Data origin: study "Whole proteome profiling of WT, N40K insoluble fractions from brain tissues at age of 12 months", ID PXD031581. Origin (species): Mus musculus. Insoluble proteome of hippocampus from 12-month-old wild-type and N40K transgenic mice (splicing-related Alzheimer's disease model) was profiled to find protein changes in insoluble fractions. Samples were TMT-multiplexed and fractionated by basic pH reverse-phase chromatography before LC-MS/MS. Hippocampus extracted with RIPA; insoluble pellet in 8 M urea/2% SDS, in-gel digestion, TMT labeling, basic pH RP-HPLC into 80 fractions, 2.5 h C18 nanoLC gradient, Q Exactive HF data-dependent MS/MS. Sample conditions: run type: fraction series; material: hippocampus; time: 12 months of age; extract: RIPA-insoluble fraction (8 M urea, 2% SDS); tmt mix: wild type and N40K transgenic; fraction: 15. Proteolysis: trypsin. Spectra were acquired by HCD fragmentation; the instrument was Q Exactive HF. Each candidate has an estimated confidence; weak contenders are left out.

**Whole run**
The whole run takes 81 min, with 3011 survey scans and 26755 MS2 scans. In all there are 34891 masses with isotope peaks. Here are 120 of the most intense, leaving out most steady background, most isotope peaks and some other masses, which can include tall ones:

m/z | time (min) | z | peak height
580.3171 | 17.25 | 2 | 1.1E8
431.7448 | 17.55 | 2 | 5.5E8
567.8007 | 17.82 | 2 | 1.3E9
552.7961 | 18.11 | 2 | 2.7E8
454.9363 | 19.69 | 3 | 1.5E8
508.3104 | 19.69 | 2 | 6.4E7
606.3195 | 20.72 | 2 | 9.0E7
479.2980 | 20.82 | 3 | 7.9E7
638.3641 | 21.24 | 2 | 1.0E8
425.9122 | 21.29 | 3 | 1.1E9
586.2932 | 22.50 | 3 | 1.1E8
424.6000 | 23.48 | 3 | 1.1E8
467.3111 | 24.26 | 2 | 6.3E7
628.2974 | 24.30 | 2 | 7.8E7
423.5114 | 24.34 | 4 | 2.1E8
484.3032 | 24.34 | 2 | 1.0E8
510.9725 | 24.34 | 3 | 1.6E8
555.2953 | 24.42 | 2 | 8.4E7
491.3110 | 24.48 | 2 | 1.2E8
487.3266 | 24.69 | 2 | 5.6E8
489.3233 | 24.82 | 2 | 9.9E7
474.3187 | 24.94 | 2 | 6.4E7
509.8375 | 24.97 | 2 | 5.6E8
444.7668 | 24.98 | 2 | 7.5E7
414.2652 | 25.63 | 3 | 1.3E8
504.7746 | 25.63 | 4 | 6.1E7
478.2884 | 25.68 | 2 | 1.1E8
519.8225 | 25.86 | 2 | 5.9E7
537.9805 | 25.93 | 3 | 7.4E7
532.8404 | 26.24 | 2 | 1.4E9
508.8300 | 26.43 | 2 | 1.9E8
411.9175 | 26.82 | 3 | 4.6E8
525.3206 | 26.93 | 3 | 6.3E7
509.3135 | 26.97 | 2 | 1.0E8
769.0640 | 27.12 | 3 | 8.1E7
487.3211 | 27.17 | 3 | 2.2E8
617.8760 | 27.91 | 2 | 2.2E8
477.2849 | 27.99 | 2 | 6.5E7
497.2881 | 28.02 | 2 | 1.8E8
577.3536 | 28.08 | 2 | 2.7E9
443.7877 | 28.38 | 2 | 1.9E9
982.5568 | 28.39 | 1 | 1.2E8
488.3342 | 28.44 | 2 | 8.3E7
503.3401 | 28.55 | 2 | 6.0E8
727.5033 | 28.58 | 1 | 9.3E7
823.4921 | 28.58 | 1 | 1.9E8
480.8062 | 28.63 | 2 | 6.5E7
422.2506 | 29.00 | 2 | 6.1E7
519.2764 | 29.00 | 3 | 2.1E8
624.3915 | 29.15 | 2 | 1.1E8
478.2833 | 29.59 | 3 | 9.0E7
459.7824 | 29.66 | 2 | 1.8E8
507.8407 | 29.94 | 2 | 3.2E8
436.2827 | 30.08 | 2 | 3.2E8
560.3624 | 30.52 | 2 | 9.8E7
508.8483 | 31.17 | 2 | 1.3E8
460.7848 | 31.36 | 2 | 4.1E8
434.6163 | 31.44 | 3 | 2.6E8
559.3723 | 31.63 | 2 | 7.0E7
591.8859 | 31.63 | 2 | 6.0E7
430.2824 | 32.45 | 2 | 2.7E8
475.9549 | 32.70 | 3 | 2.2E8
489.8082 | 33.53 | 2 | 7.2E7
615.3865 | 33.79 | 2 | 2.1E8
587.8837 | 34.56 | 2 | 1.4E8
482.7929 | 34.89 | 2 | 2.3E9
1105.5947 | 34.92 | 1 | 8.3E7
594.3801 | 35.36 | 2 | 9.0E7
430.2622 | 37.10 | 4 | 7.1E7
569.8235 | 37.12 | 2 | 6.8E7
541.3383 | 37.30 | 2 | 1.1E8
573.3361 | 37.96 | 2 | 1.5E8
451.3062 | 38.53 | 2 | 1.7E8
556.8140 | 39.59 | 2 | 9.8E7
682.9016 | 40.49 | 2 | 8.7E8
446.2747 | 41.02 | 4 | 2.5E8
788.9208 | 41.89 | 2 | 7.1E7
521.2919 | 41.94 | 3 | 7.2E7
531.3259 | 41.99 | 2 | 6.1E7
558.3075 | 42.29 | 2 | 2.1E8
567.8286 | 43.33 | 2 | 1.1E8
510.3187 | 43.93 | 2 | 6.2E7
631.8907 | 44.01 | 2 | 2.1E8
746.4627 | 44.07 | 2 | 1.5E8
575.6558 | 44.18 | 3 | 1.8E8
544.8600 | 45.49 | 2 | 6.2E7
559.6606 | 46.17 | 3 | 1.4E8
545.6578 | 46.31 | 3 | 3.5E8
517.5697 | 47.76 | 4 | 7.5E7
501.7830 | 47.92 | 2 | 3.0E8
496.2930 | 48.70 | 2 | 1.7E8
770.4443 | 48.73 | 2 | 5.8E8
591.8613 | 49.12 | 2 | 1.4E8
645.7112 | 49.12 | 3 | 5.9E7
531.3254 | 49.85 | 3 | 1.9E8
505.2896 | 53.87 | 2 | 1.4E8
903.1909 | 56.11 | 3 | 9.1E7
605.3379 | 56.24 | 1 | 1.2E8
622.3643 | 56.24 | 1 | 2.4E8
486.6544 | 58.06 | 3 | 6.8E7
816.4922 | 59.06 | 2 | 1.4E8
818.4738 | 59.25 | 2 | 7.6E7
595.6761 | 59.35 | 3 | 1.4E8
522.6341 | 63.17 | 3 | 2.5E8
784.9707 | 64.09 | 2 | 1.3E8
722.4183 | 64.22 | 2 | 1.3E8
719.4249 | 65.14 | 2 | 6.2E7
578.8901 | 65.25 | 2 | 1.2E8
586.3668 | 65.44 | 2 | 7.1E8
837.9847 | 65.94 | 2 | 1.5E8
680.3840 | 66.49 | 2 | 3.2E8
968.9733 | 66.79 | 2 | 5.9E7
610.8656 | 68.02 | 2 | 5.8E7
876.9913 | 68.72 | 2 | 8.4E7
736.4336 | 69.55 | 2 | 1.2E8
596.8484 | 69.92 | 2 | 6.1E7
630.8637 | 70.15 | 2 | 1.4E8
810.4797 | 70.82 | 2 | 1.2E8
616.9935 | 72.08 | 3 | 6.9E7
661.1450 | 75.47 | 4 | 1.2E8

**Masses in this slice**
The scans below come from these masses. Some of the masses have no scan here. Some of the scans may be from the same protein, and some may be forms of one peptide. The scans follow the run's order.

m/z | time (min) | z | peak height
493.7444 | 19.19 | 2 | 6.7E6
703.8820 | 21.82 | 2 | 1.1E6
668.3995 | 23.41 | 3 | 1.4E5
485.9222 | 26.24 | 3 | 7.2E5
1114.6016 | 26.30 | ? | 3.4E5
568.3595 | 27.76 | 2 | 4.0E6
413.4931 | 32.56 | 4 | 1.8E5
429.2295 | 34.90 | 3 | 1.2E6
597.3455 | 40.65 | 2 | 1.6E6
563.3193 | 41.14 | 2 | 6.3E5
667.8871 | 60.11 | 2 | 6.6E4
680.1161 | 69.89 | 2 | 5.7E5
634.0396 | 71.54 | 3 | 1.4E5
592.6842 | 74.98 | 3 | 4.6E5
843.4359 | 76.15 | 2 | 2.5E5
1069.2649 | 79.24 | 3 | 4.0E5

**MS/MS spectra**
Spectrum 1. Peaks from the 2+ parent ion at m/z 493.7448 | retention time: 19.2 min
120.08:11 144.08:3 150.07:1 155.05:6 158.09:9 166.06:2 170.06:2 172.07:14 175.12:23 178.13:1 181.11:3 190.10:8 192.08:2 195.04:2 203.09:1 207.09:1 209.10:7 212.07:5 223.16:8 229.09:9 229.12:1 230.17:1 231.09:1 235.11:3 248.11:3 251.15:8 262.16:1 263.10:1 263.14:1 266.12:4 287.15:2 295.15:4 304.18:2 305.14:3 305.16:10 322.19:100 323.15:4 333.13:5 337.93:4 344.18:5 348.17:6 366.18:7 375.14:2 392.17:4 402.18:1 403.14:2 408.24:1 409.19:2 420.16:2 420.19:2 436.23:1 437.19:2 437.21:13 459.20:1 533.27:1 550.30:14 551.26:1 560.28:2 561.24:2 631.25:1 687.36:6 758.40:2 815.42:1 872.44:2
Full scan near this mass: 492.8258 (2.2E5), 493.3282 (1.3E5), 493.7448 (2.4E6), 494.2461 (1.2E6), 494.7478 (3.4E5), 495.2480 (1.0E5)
Match: NGGAHLDFR
ID confidence: secure, 99%
Source protein: SH3 and multiple ankyrin repeat domains protein 3 (Shank3, Q4ACU6)
Fragment matches:
| m/z | ion |
|---|---|
| 120.08 | imm F |
| 144.08 | a2 |
| 155.05 | b2-17 |
| 158.09 | y1-17 |
| 172.07 | b2 |
| 175.12 | y1 |
| 181.11 | int AH-28 |
| 209.10 | int AH |
| 212.07 | b3-17 |
| 223.16 | int HL-28 |
| 229.09 | b3 |
| 229.12 | int LD |
| 235.11 | int DF-28 |
| 251.15 | int HL |
| 263.10 | int DF |
| 266.12 | int GAH |
| 304.18 | y2-18 |
| 305.16 | y2-17 |
| 322.19 | y2 |
| 323.15 | int GGAH |
| 344.18 | y5^2 |
| 366.18 | int HLD |
| 409.19 | a5 |
| 420.16 | b5-17 |
| 420.19 | y3-17 |
| 437.19 | b5 |
| 437.21 | y3 |
| 533.27 | y4-17 |
| 550.30 | y4 |
| 687.36 | y5 |
| 758.40 | y6 |
| 815.42 | y7 |
| 872.44 | y8 |

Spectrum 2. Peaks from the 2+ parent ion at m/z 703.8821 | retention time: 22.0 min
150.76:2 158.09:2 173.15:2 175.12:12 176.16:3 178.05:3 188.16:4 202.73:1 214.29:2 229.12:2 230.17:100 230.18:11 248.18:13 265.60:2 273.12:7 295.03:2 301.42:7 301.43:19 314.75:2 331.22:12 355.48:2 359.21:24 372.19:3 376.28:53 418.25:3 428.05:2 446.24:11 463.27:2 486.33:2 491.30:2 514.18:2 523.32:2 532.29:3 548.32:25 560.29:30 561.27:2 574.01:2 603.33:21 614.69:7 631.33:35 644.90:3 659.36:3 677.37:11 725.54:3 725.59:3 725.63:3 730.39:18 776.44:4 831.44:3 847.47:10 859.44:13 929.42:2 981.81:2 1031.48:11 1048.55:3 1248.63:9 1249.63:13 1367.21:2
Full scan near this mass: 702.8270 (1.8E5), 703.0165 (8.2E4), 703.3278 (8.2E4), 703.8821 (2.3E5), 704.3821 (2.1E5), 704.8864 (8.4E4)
Match: (tmt)-ESNAVEGDK(tmt)
ID confidence: secure, 99%
Source protein: Voltage-dependent N-type calcium channel subunit alpha-1B (Cacna1b, O55017)
Fragment matches:
| m/z | ion |
|---|---|
| 229.12 | int VE |
| 230.17 | tag ion |
| 273.12 | int SNA |
| 331.22 | a1 |
| 359.21 | b1 |
| 372.19 | int SNAV |
| 376.28 | y1 |
| 418.25 | a2 |
| 446.24 | b2 |
| 491.30 | y2 |
| 532.29 | a3 |
| 548.32 | y3 |
| 560.29 | b3 |
| 603.33 | a4 |
| 631.33 | b4 |
| 659.36 | y4-18 |
| 677.37 | y4 |
| 730.39 | b5 |
| 776.44 | y5 |
| 831.44 | a6 |
| 847.47 | y6 |
| 859.44 | b6 |
| 1031.48 | b8 |
| 1048.55 | y8 |

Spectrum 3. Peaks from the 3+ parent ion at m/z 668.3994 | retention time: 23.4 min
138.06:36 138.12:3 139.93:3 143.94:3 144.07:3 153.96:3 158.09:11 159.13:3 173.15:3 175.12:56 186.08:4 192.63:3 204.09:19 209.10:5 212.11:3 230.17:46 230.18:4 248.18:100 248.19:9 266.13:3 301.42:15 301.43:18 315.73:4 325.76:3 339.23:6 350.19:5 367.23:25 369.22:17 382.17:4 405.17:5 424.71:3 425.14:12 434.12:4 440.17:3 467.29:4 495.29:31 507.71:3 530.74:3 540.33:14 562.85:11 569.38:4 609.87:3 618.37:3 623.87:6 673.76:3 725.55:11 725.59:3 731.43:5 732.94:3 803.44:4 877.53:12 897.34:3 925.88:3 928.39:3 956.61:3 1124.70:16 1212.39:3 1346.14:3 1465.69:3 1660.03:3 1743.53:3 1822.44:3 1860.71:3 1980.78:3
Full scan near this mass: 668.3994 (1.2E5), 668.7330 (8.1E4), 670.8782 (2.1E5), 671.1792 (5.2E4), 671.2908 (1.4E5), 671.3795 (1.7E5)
Match: no peptide assigned

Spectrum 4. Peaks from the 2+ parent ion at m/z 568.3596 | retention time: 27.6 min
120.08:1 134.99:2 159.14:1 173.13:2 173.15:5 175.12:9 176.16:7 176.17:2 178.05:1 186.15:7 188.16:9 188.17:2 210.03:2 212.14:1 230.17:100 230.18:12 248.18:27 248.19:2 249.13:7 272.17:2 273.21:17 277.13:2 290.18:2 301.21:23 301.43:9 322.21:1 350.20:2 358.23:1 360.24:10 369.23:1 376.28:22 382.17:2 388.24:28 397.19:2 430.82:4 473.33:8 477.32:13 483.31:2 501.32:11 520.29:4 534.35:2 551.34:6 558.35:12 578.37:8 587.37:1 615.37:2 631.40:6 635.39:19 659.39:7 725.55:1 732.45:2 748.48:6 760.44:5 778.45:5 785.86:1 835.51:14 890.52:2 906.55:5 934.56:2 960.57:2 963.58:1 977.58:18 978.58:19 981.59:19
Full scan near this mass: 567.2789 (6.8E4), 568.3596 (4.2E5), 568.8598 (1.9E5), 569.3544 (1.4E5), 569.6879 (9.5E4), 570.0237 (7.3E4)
Match: (tmt)-ASLGTTK(tmt)
ID confidence: secure, 99%
Source protein: CCR4-NOT transcription complex subunit 4 (Cnot4, Q8BT14)
Fragment matches:
| m/z | ion |
|---|---|
| 230.17 | tag ion |
| 273.21 | a1 |
| 301.21 | b1 |
| 360.24 | a2 |
| 376.28 | y1 |
| 388.24 | b2 |
| 473.33 | a3 |
| 477.32 | y2 |
| 483.31 | b3-18 |
| 501.32 | b3 |
| 558.35 | b4 |
| 578.37 | y3 |
| 631.40 | a5 |
| 635.39 | y4 |
| 659.39 | b5 |
| 732.45 | a6 |
| 748.48 | y5 |
| 760.44 | b6 |
| 835.51 | y6 |

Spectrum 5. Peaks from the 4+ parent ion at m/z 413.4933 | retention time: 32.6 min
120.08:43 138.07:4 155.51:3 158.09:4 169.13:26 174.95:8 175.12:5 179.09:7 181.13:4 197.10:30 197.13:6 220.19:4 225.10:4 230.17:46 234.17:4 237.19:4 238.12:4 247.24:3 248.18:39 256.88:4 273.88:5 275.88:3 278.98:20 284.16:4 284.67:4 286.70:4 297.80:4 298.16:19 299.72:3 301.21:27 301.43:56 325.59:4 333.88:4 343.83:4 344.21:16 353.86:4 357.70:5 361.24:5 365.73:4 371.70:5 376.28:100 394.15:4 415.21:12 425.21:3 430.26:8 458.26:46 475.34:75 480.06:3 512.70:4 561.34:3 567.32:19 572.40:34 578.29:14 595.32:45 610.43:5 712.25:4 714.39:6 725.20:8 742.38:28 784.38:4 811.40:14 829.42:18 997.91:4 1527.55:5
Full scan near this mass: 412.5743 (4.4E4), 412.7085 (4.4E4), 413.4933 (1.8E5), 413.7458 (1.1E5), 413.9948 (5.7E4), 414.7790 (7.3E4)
Match: (tmt)-NNHFSHLPVK(tmt)
ID confidence: secure, 99%
Source protein: SLIT and NTRK-like protein 2 (Slitrk2, Q810C0)
Fragment matches:
| m/z | ion |
|---|---|
| 120.08 | imm F |
| 169.13 | int PV-28 |
| 197.10 | int SH-28 |
| 197.13 | int PV |
| 225.10 | int SH |
| 230.17 | tag ion |
| 286.70 | y3^2 |
| 298.16 | b3^2 |
| 344.21 | b1 |
| 371.70 | b4^2 |
| 376.28 | y1 |
| 415.21 | b5^2 |
| 430.26 | a2 |
| 458.26 | b2 |
| 475.34 | y2 |
| 567.32 | a3 |
| 572.40 | y3 |
| 578.29 | b3-17 |
| 595.32 | b3 |
| 714.39 | a4 |
| 742.38 | b4 |
| 811.40 | b5-18 |
| 829.42 | b5 |

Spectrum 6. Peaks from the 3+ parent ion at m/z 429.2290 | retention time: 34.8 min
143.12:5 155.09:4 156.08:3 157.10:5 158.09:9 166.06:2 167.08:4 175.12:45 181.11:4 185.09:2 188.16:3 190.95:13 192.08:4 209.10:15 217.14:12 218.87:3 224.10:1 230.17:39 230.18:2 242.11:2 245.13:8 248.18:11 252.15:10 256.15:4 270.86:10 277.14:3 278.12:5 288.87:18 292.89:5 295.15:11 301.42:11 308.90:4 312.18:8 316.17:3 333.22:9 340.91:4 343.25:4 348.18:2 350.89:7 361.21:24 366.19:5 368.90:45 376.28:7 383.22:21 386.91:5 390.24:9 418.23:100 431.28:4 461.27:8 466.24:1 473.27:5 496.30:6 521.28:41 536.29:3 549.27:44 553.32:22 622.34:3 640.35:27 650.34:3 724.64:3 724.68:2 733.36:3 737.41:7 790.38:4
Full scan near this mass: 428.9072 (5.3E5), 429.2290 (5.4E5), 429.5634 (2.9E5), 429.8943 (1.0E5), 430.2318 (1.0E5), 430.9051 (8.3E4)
Match: (tmt)-MGMPSGLAHR
ID confidence: secure, 99%
Source protein: Pyrroline-5-carboxylate reductase 3 (Pycr3, Q9DCC4)
Fragment matches:
| m/z | ion |
|---|---|
| 157.10 | int PS-28 |
| 158.09 | y1-17 |
| 167.08 | int PS-18 |
| 175.12 | y1 |
| 181.11 | int AH-28 |
| 185.09 | int PS |
| 209.10 | int AH |
| 224.10 | int PSG-18 |
| 230.17 | tag ion |
| 242.11 | int PSG |
| 295.15 | y2-17 |
| 312.18 | y2 |
| 333.22 | a1 |
| 361.21 | b1 |
| 366.19 | y3-17 |
| 383.22 | y3 |
| 390.24 | a2 |
| 418.23 | b2 |
| 496.30 | y4 |
| 521.28 | a3 |
| 536.29 | y5-17 |
| 549.27 | b3 |
| 553.32 | y5 |
| 622.34 | y6-18 |
| 640.35 | y6 |
| 733.36 | b5 |
| 737.41 | y7 |
| 790.38 | b6 |

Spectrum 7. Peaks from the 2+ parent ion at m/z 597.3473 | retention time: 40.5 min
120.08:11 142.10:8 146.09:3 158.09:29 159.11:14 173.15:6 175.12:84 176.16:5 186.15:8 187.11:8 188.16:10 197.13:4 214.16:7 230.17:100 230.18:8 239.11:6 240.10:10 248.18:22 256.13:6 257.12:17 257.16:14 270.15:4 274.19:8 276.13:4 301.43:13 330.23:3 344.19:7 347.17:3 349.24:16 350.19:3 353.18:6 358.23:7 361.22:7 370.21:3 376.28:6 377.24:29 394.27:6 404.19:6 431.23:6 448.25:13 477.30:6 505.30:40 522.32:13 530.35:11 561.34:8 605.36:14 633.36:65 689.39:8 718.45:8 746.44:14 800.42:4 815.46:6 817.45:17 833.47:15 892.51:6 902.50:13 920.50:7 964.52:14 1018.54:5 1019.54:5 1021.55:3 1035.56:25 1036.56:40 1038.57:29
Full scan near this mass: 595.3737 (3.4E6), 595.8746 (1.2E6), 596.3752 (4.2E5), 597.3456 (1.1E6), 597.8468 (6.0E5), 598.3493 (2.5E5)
Match: (tmt)-FQQISSVR
ID confidence: secure, 99%
Source protein: Synaptogyrin-3 (Syngr3, Q8R191)
Fragment matches:
| m/z | ion |
|---|---|
| 120.08 | imm F |
| 158.09 | y1-17 |
| 159.11 | int SV-28 |
| 175.12 | y1 |
| 187.11 | int SV |
| 230.17 | tag ion |
| 257.12 | int QQ |
| 257.16 | y2-17 |
| 274.19 | y2 |
| 344.19 | y3-17 |
| 349.24 | a1 |
| 361.22 | y3 |
| 370.21 | int QQI |
| 377.24 | b1 |
| 431.23 | y4-17 |
| 448.25 | y4 |
| 477.30 | a2 |
| 505.30 | b2 |
| 561.34 | y5 |
| 605.36 | a3 |
| 633.36 | b3 |
| 689.39 | y6 |
| 718.45 | a4 |
| 746.44 | b4 |
| 800.42 | y7-17 |
| 815.46 | b5-18 |
| 817.45 | y7 |
| 833.47 | b5 |
| 892.51 | a6 |
| 902.50 | b6-18 |
| 920.50 | b6 |

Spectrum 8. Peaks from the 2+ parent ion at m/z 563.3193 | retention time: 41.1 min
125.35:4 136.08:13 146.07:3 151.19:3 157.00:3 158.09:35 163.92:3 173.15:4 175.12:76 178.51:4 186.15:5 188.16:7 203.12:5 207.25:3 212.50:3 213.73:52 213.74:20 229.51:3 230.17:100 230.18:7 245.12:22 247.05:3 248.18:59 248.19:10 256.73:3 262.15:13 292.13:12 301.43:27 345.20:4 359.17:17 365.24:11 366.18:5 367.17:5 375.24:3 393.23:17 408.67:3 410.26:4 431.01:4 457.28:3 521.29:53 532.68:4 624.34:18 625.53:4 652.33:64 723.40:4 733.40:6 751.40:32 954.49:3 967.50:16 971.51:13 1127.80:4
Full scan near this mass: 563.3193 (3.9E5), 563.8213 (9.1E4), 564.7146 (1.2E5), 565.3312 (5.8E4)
Match: (tmt)-YQMVISR
ID confidence: secure, 99%
Source protein: EPM2A-interacting protein 1 (Epm2aip1, Q8VEH5)
Fragment matches:
| m/z | ion |
|---|---|
| 136.08 | imm Y |
| 158.09 | y1-17 |
| 175.12 | y1 |
| 230.17 | tag ion |
| 245.12 | y2-17 |
| 262.15 | y2 |
| 359.17 | int QMV |
| 365.24 | a1 |
| 375.24 | y3 |
| 393.23 | b1 |
| 457.28 | y4-17 |
| 521.29 | b2 |
| 624.34 | a3 |
| 652.33 | b3 |
| 723.40 | a4 |
| 733.40 | y6 |
| 751.40 | b4 |

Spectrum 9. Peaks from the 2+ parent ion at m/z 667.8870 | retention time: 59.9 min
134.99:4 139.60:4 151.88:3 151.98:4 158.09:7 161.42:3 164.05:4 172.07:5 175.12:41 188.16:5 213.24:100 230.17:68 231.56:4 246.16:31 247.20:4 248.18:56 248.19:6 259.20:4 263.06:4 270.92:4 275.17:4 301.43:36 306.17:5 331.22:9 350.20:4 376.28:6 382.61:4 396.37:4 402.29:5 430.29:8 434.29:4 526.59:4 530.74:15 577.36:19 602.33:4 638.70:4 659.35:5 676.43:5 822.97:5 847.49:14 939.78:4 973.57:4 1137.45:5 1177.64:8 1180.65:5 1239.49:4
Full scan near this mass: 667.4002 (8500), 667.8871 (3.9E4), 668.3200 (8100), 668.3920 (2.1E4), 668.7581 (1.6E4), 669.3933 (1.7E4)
Match: (tmt)-TVFVGNLEAR
ID confidence: secure, 99%
Source protein: Splicing regulator RBM11 (Rbm11, Q80YT9)
Fragment matches:
| m/z | ion |
|---|---|
| 158.09 | y1-17 |
| 175.12 | y1 |
| 230.17 | tag ion |
| 246.16 | y2 |
| 331.22 | b1 |
| 402.29 | a2 |
| 430.29 | b2 |
| 577.36 | b3 |
| 602.33 | y5 |
| 659.35 | y6 |
| 676.43 | b4 |
| 847.49 | b6 |

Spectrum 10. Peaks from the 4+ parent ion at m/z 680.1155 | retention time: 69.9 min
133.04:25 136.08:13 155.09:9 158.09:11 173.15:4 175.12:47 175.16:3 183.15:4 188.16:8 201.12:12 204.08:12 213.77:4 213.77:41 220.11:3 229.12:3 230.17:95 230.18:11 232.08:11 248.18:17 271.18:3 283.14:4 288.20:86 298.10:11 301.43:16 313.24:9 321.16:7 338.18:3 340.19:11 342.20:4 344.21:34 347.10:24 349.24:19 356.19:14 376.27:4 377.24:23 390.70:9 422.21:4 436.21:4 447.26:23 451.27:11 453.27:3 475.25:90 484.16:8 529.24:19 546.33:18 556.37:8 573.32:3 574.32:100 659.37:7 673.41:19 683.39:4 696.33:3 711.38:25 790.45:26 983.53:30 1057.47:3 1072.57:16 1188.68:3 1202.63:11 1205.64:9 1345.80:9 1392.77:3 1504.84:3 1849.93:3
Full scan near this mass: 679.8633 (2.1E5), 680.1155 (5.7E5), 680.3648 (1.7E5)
Match: (tmt)-NMVHC(cam)ADLSNPTK(tmt)PLELYR with an M+1 precursor
ID confidence: secure, 98%
Source protein: 3',5'-cyclic-AMP phosphodiesterase 4A (Pde4a, O89084)
Fragment matches:
| m/z | ion |
|---|---|
| 133.04 | imm C(cam) |
| 136.08 | imm Y |
| 158.09 | y1-17 |
| 175.12 | y1 |
| 201.12 | int LS |
| 204.08 | int C(cam)A-28 |
| 229.12 | int DL |
| 230.17 | tag ion |
| 232.08 | int C(cam)A |
| 298.10 | int HC(cam) |
| 321.16 | y2-17 |
| 338.18 | y2 |
| 340.19 | int PLE |
| 344.21 | b1 |
| 347.10 | int C(cam)AD |
| 356.19 | b4^2 |
| 436.21 | b5^2 |
| 447.26 | a2 |
| 451.27 | y3 |
| 453.27 | int PLEL |
| 475.25 | b2 |
| 484.16 | int HC(cam)AD |
| 529.24 | b7^2 |
| 546.33 | a3 |
| 556.37 | int PTK(tmt) |
| 574.32 | b3 |
| 673.41 | y9^2 |
| 683.39 | a4 |
| 711.38 | b4 |
| 790.45 | y6 |
| 1057.47 | b7 |
| 1345.80 | y9 |

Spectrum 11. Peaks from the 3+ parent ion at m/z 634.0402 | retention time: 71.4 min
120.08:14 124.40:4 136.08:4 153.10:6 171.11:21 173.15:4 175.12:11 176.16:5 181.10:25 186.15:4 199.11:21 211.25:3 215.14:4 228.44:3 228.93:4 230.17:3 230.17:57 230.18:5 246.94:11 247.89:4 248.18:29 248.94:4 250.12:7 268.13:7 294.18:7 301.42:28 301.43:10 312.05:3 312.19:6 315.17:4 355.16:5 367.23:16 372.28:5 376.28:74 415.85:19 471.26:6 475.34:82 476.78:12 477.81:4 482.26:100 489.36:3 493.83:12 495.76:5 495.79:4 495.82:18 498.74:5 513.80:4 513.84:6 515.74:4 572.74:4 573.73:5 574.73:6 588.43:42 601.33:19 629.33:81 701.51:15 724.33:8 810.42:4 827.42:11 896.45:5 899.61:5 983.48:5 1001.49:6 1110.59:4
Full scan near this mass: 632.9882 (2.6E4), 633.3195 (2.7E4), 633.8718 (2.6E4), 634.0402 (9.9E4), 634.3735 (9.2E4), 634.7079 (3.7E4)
Match: (tmt)-HDFPTSSPTLLVK(tmt)
ID confidence: secure, 99%
Source protein: U2 small nuclear ribonucleoprotein auxiliary factor 35 kDa subunit-related protein 2-like (Zrsr2-ps1, Q64707)
Fragment matches:
| m/z | ion |
|---|---|
| 120.08 | imm F |
| 171.11 | int PT-28 |
| 181.10 | int PT-18 |
| 199.11 | int PT |
| 215.14 | int TL |
| 230.17 | tag ion |
| 294.18 | int PTL-18 |
| 312.19 | int PTL |
| 315.17 | b3^2 |
| 367.23 | b1 |
| 376.28 | y1 |
| 475.34 | y2 |
| 482.26 | b2 |
| 493.83 | y7^2 |
| 588.43 | y3 |
| 601.33 | a3 |
| 629.33 | b3 |
| 701.51 | y4 |
| 827.42 | b5 |
| 896.45 | b6-18 |
| 899.61 | y6 |
| 983.48 | b7-18 |
| 1001.49 | b7 |

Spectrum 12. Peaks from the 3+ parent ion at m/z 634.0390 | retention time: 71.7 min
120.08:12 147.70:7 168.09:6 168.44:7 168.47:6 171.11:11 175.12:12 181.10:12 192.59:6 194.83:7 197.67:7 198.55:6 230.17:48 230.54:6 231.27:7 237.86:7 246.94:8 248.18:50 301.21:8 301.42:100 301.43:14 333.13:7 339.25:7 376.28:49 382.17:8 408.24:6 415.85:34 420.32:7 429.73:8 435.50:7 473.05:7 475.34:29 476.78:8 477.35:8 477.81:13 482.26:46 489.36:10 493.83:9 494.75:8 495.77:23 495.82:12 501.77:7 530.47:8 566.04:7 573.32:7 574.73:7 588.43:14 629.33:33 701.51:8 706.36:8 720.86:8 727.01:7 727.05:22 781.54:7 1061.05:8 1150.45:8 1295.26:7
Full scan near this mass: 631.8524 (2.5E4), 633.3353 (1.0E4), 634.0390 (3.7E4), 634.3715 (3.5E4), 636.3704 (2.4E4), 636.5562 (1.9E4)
Same precursor as scan 11 and at about the same time. The peaks in common include that scan's b2, b3, y1, y2, y3, y4 and y7^2.
Match: (tmt)-HDFPTSSPTLLVK(tmt)
ID confidence: secure, 99%
Source protein: U2 small nuclear ribonucleoprotein auxiliary factor 35 kDa subunit-related protein 2-like (Zrsr2-ps1, Q64707)
Fragment matches:
| m/z | ion |
|---|---|
| 120.08 | imm F |
| 230.17 | tag ion |
| 376.28 | y1 |
| 475.34 | y2 |
| 482.26 | b2 |
| 493.83 | y7^2 |
| 588.43 | y3 |
| 629.33 | b3 |
| 701.51 | y4 |

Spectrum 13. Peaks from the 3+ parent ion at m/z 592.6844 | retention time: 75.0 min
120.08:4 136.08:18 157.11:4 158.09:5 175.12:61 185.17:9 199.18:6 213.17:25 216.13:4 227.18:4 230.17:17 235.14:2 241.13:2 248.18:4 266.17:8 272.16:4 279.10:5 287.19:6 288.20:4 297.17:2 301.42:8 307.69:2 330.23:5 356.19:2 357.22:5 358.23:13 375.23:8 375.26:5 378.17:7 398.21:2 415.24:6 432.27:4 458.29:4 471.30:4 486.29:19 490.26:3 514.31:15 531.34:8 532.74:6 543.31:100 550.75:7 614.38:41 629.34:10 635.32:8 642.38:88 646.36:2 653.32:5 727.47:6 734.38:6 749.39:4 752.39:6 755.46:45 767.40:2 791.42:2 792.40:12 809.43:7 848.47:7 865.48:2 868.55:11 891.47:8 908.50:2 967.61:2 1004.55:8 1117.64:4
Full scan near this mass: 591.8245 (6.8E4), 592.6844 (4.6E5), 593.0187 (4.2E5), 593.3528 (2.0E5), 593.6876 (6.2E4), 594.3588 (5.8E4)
Match: (tmt)-GAQGVILVYDVTRR
ID confidence: secure, 99%
Source protein: Ras-related protein Rab-18 (Rab18, P35293)
Fragment matches:
| m/z | ion |
|---|---|
| 136.08 | imm Y |
| 157.11 | y1-18 |
| 158.09 | y1-17 |
| 175.12 | y1 |
| 199.18 | int IL-28 |
| 227.18 | int IL |
| 230.17 | tag ion |
| 266.17 | y4^2 |
| 279.10 | int YD |
| 287.19 | b1 |
| 330.23 | a2 |
| 356.19 | int AQGV |
| 357.22 | int VTR |
| 358.23 | b2 |
| 378.17 | int VYD |
| 415.24 | y3-17 |
| 432.27 | y3 |
| 458.29 | a3 |
| 486.29 | b3 |
| 514.31 | y4-17 |
| 531.34 | y4 |
| 543.31 | b4 |
| 614.38 | a5 |
| 629.34 | y5-17 |
| 642.38 | b5 |
| 646.36 | y5 |
| 727.47 | a6 |
| 755.46 | b6 |
| 791.42 | y6-18 |
| 792.40 | y6-17 |
| 809.43 | y6 |
| 868.55 | b7 |
| 891.47 | y7-17 |
| 908.50 | y7 |
| 967.61 | b8 |
| 1004.55 | y8-17 |
| 1117.64 | y9-17 |

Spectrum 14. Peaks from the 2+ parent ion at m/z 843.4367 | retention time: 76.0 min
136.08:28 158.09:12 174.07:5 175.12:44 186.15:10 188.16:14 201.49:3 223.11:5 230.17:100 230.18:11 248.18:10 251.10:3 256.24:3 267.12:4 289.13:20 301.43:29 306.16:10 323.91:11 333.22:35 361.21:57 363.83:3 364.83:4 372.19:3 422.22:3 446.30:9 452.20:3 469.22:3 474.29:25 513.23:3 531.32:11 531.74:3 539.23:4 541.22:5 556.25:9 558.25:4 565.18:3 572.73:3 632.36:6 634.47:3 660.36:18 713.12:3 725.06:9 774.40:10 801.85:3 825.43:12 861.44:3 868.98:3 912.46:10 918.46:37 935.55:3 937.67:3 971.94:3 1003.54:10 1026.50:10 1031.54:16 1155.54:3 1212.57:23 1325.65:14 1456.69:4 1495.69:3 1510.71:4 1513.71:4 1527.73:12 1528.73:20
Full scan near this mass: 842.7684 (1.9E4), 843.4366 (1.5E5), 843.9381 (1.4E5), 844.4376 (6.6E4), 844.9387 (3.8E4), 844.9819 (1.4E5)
Match: (tmt)-MIGENSGLVSYMR
ID confidence: secure, 99%
Source protein: EPM2A-interacting protein 1 (Epm2aip1, Q8VEH5)
Fragment matches:
| m/z | ion |
|---|---|
| 136.08 | imm Y |
| 158.09 | y1-17 |
| 175.12 | y1 |
| 223.11 | int SY-28 |
| 230.17 | tag ion |
| 251.10 | int SY |
| 289.13 | y2-17 |
| 306.16 | y2 |
| 333.22 | a1 |
| 361.21 | b1 |
| 372.19 | int NSGL |
| 446.30 | a2 |
| 452.20 | y3-17 |
| 469.22 | y3 |
| 474.29 | b2 |
| 531.32 | b3 |
| 539.23 | y4-17 |
| 556.25 | y4 |
| 632.36 | a4 |
| 660.36 | b4 |
| 774.40 | b5 |
| 825.43 | y7 |
| 861.44 | b6 |
| 912.46 | y8 |
| 918.46 | b7 |
| 1003.54 | a8 |
| 1026.50 | y9 |
| 1031.54 | b8 |
| 1155.54 | y10 |
| 1212.57 | y11 |
| 1325.65 | y12 |

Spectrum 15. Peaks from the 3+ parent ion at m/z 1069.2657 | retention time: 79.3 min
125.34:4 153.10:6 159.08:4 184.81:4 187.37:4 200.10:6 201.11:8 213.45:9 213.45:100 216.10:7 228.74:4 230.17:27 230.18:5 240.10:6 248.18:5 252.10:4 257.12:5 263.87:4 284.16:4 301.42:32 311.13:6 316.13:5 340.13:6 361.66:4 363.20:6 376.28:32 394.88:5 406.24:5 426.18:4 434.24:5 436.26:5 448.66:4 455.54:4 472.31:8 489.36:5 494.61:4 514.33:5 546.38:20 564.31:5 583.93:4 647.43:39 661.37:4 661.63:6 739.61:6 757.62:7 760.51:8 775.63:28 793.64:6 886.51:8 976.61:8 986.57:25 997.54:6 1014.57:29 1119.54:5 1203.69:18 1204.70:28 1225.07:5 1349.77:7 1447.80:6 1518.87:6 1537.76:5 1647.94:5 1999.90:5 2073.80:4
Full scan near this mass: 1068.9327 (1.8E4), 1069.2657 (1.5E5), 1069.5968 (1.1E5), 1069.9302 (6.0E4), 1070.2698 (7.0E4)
Match: (tmt)-QRPFQQPPPAAVQQAQPMSQITGLK(tmt) with an M+1 precursor
ID confidence: probable, 85%
Source protein: 3',5'-cyclic-AMP phosphodiesterase 4A (Pde4a, O89084)
Fragment matches:
| m/z | ion |
|---|---|
| 230.17 | tag ion |
| 316.13 | int PMS |
| 363.20 | int PPPA |
| 376.28 | y1 |
| 434.24 | int PPPAA |
| 436.26 | int PPAAV |
| 489.36 | y2 |
| 514.33 | b2 |
| 546.38 | y3 |
| 564.31 | int PPAAVQ |
| 647.43 | y4 |
| 760.51 | y5 |
| 886.51 | b5 |
| 986.57 | a6 |
| 997.54 | b6-17 |
| 1014.57 | b6 |
| 1203.69 | y9 |
| 1204.70 | y9+i |
| 1447.80 | b11 |

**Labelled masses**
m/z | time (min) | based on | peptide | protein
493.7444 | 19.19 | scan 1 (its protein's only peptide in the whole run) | NGGAHLDFR | Shank3 (rests on one peptide)
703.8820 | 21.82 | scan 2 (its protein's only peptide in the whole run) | (tmt)-ESNAVEGDK(tmt) | Cacna1b (rests on one peptide)
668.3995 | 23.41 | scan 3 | unlabelled | -
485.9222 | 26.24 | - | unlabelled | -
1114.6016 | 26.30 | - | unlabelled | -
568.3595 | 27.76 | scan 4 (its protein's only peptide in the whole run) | (tmt)-ASLGTTK(tmt) | Cnot4 (rests on one peptide)
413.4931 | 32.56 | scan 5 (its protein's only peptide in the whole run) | (tmt)-NNHFSHLPVK(tmt) | Slitrk2 (rests on one peptide)
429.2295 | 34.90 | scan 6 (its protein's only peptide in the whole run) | (tmt)-MGMPSGLAHR | Pycr3 (rests on one peptide)
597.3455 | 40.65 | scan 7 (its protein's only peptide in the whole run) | (tmt)-FQQISSVR | Syngr3 (rests on one peptide)
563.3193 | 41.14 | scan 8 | (tmt)-YQMVISR | Epm2aip1
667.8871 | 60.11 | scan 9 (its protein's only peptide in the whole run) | (tmt)-TVFVGNLEAR | Rbm11 (rests on one peptide)
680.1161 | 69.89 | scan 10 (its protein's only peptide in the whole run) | (tmt)-NMVHC(cam)ADLSNPTK(tmt)PLELYR with an M+1 precursor | Pde4a (rests on one peptide)
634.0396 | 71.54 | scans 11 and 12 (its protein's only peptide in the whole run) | (tmt)-HDFPTSSPTLLVK(tmt) | Zrsr2-ps1 (rests on one peptide)
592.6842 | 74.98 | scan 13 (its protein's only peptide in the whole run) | (tmt)-GAQGVILVYDVTRR | Rab18 (rests on one peptide)
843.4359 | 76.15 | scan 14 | (tmt)-MIGENSGLVSYMR | Epm2aip1
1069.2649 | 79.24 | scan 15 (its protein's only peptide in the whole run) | (tmt)-QRPFQQPPPAAVQQAQPMSQITGLK(tmt) with an M+1 precursor | Pde4a (rests on one peptide)

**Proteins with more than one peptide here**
- Scans 8 and 14: 2 peptides of EPM2A-interacting protein 1 (Epm2aip1, Q8VEH5). These scans cover residues 253-265 and 461-467 of its 606 residues.
- Scans 10 and 15: 2 peptides of 3',5'-cyclic-AMP phosphodiesterase 4A (Pde4a, O89084). These scans cover residues 302-326 and 571-589 of its 844 residues.